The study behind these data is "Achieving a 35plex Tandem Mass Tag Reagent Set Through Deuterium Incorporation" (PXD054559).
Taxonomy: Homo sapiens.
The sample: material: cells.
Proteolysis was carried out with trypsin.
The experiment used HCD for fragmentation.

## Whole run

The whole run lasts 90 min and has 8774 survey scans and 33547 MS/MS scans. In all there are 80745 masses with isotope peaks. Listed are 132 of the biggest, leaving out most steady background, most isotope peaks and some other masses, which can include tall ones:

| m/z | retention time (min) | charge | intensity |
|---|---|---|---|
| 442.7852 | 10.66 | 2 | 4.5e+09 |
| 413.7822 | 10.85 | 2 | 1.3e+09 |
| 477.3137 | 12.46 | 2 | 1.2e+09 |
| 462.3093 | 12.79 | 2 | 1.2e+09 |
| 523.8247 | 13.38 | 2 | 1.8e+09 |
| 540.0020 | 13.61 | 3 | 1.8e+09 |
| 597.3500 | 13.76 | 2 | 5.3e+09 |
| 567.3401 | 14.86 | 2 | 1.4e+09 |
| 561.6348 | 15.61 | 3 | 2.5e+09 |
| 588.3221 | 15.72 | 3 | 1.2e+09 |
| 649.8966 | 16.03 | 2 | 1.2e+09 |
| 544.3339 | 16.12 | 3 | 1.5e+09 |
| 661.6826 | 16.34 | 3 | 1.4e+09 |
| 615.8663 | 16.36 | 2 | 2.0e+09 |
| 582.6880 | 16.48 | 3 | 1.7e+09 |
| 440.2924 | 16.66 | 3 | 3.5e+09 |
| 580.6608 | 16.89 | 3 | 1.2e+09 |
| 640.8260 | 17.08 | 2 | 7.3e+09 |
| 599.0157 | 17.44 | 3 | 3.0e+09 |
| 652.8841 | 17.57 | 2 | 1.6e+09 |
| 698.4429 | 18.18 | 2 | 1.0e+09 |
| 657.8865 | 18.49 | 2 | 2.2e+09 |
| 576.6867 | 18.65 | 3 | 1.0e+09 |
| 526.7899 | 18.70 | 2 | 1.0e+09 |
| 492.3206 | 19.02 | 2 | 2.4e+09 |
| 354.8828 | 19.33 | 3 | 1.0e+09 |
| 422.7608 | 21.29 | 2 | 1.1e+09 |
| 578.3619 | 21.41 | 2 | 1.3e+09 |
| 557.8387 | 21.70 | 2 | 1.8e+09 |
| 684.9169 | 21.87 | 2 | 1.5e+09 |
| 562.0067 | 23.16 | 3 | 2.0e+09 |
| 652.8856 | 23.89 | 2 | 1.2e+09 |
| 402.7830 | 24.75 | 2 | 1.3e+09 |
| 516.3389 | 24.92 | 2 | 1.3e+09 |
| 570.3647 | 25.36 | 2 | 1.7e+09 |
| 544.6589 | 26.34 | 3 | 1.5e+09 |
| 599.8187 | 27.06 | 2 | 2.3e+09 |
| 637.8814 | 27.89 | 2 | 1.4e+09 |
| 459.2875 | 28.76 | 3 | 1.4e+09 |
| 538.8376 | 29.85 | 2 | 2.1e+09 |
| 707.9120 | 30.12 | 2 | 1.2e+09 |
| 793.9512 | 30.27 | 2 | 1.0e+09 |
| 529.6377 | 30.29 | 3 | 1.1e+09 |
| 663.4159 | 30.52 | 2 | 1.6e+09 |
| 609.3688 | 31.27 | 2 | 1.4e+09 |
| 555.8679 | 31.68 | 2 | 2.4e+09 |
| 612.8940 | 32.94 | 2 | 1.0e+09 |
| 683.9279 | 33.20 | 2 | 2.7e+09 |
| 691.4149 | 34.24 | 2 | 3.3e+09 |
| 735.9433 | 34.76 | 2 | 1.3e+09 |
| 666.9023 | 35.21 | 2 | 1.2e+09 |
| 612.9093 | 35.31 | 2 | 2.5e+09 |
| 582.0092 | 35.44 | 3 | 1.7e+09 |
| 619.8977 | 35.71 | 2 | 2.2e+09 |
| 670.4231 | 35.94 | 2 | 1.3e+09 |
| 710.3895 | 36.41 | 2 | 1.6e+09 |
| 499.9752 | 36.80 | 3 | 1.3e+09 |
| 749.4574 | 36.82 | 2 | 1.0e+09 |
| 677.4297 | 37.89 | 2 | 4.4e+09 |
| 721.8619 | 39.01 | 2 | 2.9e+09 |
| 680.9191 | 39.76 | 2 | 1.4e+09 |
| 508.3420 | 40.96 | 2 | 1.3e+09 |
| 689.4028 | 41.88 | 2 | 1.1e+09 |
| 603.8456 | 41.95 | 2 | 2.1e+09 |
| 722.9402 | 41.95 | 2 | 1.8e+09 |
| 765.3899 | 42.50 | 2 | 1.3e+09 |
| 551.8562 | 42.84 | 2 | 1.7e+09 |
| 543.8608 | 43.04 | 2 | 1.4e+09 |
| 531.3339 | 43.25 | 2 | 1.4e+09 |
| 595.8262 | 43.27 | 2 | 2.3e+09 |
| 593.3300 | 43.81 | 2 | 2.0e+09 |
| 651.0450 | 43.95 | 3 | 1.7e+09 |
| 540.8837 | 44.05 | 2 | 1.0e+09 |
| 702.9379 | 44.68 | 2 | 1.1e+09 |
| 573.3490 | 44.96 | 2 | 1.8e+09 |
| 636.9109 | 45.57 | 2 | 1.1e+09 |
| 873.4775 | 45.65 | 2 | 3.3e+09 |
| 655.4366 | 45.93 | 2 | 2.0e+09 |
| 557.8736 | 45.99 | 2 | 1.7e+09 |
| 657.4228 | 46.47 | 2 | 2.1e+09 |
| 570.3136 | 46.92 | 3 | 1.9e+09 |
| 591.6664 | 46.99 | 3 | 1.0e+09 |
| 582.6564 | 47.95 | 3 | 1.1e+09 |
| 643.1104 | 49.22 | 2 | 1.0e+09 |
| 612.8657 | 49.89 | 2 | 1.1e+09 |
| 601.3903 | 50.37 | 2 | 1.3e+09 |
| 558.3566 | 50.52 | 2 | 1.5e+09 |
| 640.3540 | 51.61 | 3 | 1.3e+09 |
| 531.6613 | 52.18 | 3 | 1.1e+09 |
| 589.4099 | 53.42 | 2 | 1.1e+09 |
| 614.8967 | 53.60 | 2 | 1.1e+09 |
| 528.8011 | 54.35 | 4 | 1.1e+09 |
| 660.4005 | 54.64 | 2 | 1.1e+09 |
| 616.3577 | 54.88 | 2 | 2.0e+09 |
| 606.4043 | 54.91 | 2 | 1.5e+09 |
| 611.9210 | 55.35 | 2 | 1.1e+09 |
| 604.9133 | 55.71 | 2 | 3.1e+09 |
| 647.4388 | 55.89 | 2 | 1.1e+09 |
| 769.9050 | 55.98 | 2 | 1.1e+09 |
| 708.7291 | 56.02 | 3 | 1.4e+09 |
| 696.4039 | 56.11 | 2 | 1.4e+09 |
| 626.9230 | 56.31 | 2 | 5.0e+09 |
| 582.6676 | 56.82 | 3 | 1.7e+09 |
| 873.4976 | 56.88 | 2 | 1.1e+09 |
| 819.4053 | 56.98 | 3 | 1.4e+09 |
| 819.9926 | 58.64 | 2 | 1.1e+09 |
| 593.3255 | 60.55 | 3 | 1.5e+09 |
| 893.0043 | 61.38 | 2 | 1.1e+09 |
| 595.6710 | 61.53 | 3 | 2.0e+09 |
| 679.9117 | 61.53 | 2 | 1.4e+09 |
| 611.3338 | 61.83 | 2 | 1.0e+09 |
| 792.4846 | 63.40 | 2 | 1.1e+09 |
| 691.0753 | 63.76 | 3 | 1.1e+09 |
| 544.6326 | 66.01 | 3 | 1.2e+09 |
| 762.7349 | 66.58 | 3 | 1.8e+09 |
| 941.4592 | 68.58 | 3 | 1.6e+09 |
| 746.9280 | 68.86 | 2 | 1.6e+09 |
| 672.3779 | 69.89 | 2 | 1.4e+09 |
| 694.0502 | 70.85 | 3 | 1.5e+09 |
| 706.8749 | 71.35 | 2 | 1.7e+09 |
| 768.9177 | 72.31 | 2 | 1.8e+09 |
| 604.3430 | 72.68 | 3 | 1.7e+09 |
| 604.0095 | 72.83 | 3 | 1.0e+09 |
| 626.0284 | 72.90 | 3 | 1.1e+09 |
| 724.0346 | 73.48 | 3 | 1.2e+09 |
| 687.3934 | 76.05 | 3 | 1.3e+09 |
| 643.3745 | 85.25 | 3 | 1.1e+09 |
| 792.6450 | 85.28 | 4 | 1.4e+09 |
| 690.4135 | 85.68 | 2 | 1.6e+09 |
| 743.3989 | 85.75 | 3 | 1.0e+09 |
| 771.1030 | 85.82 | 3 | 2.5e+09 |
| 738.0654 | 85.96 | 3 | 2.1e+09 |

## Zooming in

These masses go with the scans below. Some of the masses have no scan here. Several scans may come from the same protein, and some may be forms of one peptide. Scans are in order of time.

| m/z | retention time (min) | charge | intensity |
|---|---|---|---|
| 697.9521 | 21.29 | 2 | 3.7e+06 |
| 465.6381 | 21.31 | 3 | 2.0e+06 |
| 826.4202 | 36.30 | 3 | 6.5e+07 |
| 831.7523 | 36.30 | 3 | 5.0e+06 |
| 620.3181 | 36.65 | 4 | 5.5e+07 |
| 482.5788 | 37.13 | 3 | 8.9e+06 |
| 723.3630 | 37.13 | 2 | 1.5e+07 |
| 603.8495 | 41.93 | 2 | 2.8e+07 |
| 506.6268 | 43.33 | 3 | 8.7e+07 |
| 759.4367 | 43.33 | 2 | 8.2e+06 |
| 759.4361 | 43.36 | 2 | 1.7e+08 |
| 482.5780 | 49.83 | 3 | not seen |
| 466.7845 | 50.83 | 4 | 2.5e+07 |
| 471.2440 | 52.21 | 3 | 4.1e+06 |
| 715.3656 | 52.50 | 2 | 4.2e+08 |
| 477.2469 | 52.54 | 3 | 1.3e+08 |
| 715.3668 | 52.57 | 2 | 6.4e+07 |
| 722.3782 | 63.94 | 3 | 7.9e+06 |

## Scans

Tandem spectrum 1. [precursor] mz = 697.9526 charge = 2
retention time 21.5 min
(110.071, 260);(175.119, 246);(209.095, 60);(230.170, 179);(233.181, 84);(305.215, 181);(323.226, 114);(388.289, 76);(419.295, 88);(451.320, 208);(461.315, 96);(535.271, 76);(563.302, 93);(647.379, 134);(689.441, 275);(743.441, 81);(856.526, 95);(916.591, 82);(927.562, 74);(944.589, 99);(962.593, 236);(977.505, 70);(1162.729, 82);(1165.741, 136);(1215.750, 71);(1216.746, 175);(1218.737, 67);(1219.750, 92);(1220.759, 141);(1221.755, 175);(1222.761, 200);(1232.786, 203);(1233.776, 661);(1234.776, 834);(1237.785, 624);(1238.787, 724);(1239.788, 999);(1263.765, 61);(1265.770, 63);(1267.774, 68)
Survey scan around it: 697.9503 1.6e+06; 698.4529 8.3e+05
Proposed peptide: (+304.21)-RGEIIAK(+304.21)
Confidence: fairly high
Source protein: Heterogeneous nuclear ribonucleoprotein M (HNRNPM, P52272)
Peak labels:
ion	m/z
cleaved tag	305.215
y1	451.320
b1	461.315
b3	647.379
prec-NH3++	689.441
b4-NH3	743.441
b5-NH3	856.526
y6-H2O	916.591
b6-NH3	927.562
b6	944.589

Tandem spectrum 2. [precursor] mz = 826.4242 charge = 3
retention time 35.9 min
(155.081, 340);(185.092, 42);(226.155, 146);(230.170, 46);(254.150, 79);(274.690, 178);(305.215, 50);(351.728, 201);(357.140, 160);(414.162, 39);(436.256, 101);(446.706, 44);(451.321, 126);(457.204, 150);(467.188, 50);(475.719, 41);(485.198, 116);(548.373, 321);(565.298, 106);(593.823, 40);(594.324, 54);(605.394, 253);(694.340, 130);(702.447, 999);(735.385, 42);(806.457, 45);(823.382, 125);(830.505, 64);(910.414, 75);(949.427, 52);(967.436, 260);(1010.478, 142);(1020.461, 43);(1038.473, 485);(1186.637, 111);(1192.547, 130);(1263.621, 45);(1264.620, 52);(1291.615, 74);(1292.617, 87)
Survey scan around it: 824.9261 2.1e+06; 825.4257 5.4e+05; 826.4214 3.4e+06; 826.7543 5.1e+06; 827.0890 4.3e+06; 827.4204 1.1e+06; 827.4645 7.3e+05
Proposed peptide: (+304.21)-MEEESGAPGVPSGN(+0.98)GAPGPK(+304.21)
Confidence: fairly high
Source protein: Heterogeneous nuclear ribonucleoprotein M (HNRNPM, P52272)
Peak labels:
ion	m/z
internal-PG	155.081
internal-PS	185.092
internal-PGV	254.150
y2++	274.690
cleaved tag	305.215
y4++	351.728
internal-PSGN(+0.98)	357.140
internal-PSGN(+0.98)G	414.162
b1	436.256
y1	451.321
internal-PSGN(+0.98)GA	485.198
y2	548.373
b2	565.298
y10++	593.823
y10++ M+1	594.324
y3	605.394
b3	694.340
y4	702.447
b4	823.382
y6	830.505
b5	910.414
b6-H2O	949.427
b6	967.436
a7	1010.478
b7-H2O	1020.461
b7	1038.473
y10	1186.637
b9	1192.547
a10	1263.621
a10 M+1	1264.620
b10	1291.615
b10 M+1	1292.617

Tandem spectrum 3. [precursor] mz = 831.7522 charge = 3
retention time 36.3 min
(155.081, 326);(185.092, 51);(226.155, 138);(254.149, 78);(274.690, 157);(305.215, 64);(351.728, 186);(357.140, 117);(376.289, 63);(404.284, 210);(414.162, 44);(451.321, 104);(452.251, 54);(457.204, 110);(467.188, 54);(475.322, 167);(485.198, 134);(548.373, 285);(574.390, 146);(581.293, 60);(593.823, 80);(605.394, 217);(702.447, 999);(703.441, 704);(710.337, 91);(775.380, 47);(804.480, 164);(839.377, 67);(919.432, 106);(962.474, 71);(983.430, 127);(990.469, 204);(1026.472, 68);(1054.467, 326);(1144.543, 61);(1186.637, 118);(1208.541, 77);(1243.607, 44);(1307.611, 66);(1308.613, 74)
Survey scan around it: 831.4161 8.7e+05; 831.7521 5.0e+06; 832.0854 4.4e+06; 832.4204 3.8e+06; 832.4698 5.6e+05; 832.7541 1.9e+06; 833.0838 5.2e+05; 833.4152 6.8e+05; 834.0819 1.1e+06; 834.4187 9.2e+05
Relative to scan 2, this peptide measures about 15.98 Da heavier. Shared peaks include scan 2's y1, y2, y2++, y3, y4, y4++, y10 and y10++. Shifted by that mass: that scan's b1 to 452.251, b2 to 581.293, b3 to 710.337, b4 to 839.377, b6 to 983.430.
Proposed peptide: (+304.21)-M(+15.99)EEESGAPGVPSGN(+0.98)GAPGPK(+304.21)
Confidence: fairly high
Source protein: Heterogeneous nuclear ribonucleoprotein M (HNRNPM, P52272)
Peak labels:
ion	m/z
internal-PG	155.081
internal-PS	185.092
internal-PGV	254.149
y2++	274.690
cleaved tag	305.215
y4++	351.728
internal-PSGN(+0.98)	357.140
internal-PSGN(+0.98)G	414.162
y1	451.321
b1	452.251
internal-PSGN(+0.98)GA	485.198
y2	548.373
b2	581.293
y10++	593.823
y3	605.394
y4	702.447
b3	710.337
b4-CH4SO	775.380
b4	839.377
b6-CH4SO	919.432
b6	983.430
b7-CH4SO	990.469
a7	1026.472
b7	1054.467
b9-CH4SO	1144.543
y10	1186.637
b9	1208.541
b10-CH4SO	1243.607
b10	1307.611
b10 M+1	1308.613

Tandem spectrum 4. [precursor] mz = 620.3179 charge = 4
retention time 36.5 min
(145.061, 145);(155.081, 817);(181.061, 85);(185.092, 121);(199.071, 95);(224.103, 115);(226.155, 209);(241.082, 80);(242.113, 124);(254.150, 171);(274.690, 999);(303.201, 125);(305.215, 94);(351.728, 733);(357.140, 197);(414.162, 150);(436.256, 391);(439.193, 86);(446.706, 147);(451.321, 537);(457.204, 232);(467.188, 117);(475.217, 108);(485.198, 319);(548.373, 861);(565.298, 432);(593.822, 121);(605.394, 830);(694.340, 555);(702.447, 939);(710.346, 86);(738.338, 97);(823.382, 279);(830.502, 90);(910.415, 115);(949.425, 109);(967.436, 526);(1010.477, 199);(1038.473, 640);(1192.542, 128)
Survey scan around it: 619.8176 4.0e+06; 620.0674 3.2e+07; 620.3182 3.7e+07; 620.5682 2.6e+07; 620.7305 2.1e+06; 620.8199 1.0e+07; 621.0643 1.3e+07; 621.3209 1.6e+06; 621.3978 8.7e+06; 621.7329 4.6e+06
Proposed peptide: (+304.21)-MEEESGAPGVPSGN(+0.98)GAPGPK(+304.21) at M+1
Confidence: fairly high
Source protein: Heterogeneous nuclear ribonucleoprotein M (HNRNPM, P52272)
Peak labels:
ion	m/z
internal-SG	145.061
internal-PG	155.081
internal-PS	185.092
internal-PSG-H2O	224.103
internal-PSG	242.113
internal-PGV	254.150
y2++	274.690
y3++	303.201
cleaved tag	305.215
y4++	351.728
internal-PSGN(+0.98)	357.140
internal-PSGN(+0.98)G	414.162
b1	436.256
y1	451.321
internal-PSGN(+0.98)GA	485.198
y2	548.373
b2	565.298
y10++	593.822
y3	605.394
b3	694.340
y4	702.447
b4	823.382
y6	830.502
b5	910.415
b6-H2O	949.425
b6	967.436
a7	1010.477
b7	1038.473
b9	1192.542

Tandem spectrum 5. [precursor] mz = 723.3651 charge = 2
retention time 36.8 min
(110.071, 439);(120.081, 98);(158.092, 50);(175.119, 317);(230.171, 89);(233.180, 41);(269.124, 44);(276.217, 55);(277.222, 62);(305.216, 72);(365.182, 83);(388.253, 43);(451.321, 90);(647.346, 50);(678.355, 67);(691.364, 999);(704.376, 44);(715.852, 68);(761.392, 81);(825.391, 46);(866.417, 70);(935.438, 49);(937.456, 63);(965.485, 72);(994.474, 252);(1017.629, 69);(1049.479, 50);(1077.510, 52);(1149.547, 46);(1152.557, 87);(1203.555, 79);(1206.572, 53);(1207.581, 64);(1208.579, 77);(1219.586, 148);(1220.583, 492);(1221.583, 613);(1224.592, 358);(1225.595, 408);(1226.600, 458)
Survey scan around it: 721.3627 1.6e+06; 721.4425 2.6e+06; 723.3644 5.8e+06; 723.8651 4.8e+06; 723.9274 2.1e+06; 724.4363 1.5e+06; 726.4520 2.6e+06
Proposed peptide: (+304.21)-M(+15.99)GAGMGFGLER
Confidence: high
Source protein: Heterogeneous nuclear ribonucleoprotein M (HNRNPM, P52272)
Peak labels:
ion	m/z
Imm-F	120.081
y1-NH3	158.092
y1	175.119
cleaved tag	305.216
y6	678.355
prec-CH4SO++	691.364
b5-CH4SO	704.376
b6-CH4SO	761.392
b6	825.391
y8	866.417
y9	937.456
b8-CH4SO	965.485
y10	994.474

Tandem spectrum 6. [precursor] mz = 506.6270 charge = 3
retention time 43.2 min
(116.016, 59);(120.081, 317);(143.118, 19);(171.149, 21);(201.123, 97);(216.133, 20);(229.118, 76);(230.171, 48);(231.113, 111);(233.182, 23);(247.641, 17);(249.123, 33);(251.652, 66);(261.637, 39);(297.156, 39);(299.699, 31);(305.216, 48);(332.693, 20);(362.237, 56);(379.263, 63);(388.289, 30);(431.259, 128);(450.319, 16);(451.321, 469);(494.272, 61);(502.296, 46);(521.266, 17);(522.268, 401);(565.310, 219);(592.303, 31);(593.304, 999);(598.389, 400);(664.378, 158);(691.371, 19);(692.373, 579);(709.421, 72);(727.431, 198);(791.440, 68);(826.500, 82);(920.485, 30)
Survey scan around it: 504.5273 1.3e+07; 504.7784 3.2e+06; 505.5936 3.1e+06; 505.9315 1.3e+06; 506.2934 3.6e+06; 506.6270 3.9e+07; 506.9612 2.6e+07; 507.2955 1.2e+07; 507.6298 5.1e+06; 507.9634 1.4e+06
Proposed peptide: (+304.21)-GC(+57.02)AVVEFK(+304.21)
Confidence: high
Source protein: Heterogeneous nuclear ribonucleoprotein M (HNRNPM, P52272)
Peak labels:
ion	m/z
Imm-F	120.081
internal-VE-CO	201.123
internal-VE	229.118
y2++	299.699
cleaved tag	305.216
b1	362.237
y1	451.321
a2	494.272
b2	522.268
a3	565.310
b3	593.304
y2	598.389
a4	664.378
b4	692.373
y3-H2O	709.421
y3	727.431
b5	791.440
y4	826.500
b6	920.485

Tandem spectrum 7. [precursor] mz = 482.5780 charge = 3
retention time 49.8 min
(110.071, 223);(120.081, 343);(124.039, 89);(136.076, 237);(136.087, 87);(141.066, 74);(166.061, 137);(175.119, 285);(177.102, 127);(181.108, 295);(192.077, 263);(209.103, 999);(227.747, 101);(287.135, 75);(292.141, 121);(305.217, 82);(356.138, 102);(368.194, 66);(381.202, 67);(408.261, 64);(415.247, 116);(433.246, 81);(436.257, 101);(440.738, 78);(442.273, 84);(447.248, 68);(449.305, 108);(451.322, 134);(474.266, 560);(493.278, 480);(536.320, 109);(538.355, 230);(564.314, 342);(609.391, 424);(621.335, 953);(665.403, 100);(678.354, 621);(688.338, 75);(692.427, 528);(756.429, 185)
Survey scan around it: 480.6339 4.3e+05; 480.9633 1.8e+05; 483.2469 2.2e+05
Proposed peptide: (+304.21)-MGAGM(+15.99)GFGLER
Confidence: high
Source protein: Heterogeneous nuclear ribonucleoprotein M (HNRNPM, P52272)
Peak labels:
ion	m/z
Imm-F	120.081
y1	175.119
y2-NH3	287.135
cleaved tag	305.217
a1	408.261
b1	436.257
y4	474.266
b2	493.278
a3	536.320
b3	564.314
b4	621.335
y6	678.354

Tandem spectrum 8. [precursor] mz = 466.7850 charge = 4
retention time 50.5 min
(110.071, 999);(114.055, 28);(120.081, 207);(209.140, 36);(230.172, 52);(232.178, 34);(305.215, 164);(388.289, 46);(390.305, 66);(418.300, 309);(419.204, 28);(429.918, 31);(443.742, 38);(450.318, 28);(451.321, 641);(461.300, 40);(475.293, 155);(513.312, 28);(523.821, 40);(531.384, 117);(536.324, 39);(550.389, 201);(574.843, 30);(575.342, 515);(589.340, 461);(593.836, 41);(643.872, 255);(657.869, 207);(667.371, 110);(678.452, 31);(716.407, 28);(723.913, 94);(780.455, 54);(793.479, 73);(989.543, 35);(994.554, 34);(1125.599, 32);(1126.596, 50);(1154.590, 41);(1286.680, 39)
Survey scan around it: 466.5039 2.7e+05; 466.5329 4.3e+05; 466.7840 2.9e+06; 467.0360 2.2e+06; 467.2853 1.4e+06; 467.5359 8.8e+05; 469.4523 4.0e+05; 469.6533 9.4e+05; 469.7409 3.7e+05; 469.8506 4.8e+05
Proposed peptide: (+304.21)-LLFDRPMHVK(+304.21)
Confidence: high
Source protein: Heterogeneous nuclear ribonucleoprotein M (HNRNPM, P52272)
Peak labels:
ion	m/z
Imm-H	110.071
Imm-F	120.081
cleaved tag	305.215
a1	390.305
b1	418.300
internal-FDR	419.204
y1	451.321
b5++	475.293
b6++	523.821
b2	531.384
y6++	536.324
y2	550.389
b7++	589.340
y7++	593.836
b8++	657.869
y8++	667.371
b3	678.452
y9++	723.913
b4	793.479

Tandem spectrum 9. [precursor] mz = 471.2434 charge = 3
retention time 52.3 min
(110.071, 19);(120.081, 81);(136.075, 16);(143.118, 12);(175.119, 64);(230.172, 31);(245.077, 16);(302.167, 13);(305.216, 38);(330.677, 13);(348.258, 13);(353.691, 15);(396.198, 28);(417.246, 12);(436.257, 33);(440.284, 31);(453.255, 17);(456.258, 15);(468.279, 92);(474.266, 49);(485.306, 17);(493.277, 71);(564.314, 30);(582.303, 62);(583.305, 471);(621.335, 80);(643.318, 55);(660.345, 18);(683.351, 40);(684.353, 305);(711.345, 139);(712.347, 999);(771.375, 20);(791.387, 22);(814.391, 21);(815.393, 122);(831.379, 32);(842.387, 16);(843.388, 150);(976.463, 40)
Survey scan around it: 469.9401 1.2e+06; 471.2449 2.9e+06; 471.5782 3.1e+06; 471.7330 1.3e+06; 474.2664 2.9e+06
Proposed peptide: unassigned

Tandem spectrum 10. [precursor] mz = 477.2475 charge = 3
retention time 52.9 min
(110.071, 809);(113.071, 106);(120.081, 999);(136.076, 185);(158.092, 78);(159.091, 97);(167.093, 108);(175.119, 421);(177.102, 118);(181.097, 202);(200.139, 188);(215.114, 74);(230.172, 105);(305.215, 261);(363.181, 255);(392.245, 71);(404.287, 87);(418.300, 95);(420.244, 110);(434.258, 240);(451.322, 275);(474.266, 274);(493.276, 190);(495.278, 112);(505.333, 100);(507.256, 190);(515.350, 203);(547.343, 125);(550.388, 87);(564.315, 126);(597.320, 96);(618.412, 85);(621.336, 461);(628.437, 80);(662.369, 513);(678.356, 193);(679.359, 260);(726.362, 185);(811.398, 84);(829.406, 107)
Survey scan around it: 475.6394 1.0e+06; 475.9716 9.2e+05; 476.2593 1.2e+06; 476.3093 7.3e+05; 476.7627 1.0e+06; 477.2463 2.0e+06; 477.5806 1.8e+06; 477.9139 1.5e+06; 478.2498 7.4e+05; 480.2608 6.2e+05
Relative to scan 7, this peptide measures about 15.99 Da lighter. Shared peaks include scan 7's b2, b3, b4, y1, y4 and y6.
Proposed peptide: (+304.21)-MGAGMGFGLER
Confidence: high
Source protein: Heterogeneous nuclear ribonucleoprotein M (HNRNPM, P52272)
Peak labels:
ion	m/z
Imm-F	120.081
y1-NH3	158.092
y1	175.119
cleaved tag	305.215
y4	474.266
b2	493.276
b3	564.315
b4	621.336
y6	678.356

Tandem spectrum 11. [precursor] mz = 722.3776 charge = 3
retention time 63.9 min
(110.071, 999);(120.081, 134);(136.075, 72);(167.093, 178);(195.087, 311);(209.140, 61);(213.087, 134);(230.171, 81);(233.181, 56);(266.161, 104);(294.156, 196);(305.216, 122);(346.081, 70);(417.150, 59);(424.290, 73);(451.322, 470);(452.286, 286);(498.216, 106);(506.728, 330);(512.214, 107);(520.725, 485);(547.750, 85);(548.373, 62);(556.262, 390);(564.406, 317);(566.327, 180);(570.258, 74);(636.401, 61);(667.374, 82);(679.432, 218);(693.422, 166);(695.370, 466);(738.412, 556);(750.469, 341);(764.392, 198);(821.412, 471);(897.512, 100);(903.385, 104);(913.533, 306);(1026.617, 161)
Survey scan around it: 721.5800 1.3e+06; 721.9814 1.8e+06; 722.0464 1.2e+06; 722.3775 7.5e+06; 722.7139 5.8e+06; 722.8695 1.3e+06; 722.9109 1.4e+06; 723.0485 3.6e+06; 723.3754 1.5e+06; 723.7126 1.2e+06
Proposed peptide: (+304.21)-FNEC(+47.98)GHVLYADIK(+304.21)
Confidence: fairly high
Source protein: Heterogeneous nuclear ribonucleoprotein M (HNRNPM, P52272)
Peak labels:
ion	m/z
Imm-H	110.071
Imm-F	120.081
Imm-Y	136.075
internal-GH-CO	167.093
internal-GH	195.087
internal-GHV	294.156
cleaved tag	305.216
internal-C(+47.98)GH	346.081
a1	424.290
y1	451.322
b1	452.286
b6-NH3++	512.214
b6++	520.725
y2	564.406
b2	566.327
b7++	570.258
a3	667.374
y3	679.432
b3	695.370
y4	750.469
b5	903.385
y5	913.533
y6	1026.617

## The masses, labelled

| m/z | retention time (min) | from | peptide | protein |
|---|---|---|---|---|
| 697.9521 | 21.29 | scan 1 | (+304.21)-RGEIIAK(+304.21) | HNRNPM |
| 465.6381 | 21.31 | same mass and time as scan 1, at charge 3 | (+304.21)-RGEIIAK(+304.21) | HNRNPM |
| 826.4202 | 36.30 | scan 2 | (+304.21)-MEEESGAPGVPSGN(+0.98)GAPGPK(+304.21) | HNRNPM |
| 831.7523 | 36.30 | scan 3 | (+304.21)-M(+15.99)EEESGAPGVPSGN(+0.98)GAPGPK(+304.21) | HNRNPM |
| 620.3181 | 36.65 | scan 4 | (+304.21)-MEEESGAPGVPSGN(+0.98)GAPGPK(+304.21) at M+1 | HNRNPM |
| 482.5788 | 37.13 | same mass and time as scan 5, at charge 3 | (+304.21)-M(+15.99)GAGMGFGLER | HNRNPM |
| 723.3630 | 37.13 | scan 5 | (+304.21)-M(+15.99)GAGMGFGLER | HNRNPM |
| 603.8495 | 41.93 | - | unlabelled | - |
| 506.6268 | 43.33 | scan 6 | (+304.21)-GC(+57.02)AVVEFK(+304.21) | HNRNPM |
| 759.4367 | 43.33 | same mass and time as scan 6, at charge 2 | (+304.21)-GC(+57.02)AVVEFK(+304.21) | HNRNPM |
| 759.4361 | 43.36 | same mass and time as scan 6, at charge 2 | (+304.21)-GC(+57.02)AVVEFK(+304.21) | HNRNPM |
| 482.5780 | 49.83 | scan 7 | (+304.21)-MGAGM(+15.99)GFGLER | HNRNPM |
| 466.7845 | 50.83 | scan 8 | (+304.21)-LLFDRPMHVK(+304.21) | HNRNPM |
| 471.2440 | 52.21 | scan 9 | unlabelled | - |
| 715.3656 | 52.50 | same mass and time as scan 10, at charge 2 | (+304.21)-MGAGMGFGLER | HNRNPM |
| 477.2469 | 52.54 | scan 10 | (+304.21)-MGAGMGFGLER | HNRNPM |
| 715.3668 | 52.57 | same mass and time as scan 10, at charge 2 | (+304.21)-MGAGMGFGLER | HNRNPM |
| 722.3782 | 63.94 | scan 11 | (+304.21)-FNEC(+47.98)GHVLYADIK(+304.21) | HNRNPM |

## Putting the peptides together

- Scans 1, 2, 3, 4, 5, 6, 7, 8, 10 and 11: 6 peptides of Heterogeneous nuclear ribonucleoprotein M (HNRNPM, P52272). These scans cover residues 18-37, 113-120, 268-277, 382-388, 486-496 and 673-685 of its 730 residues.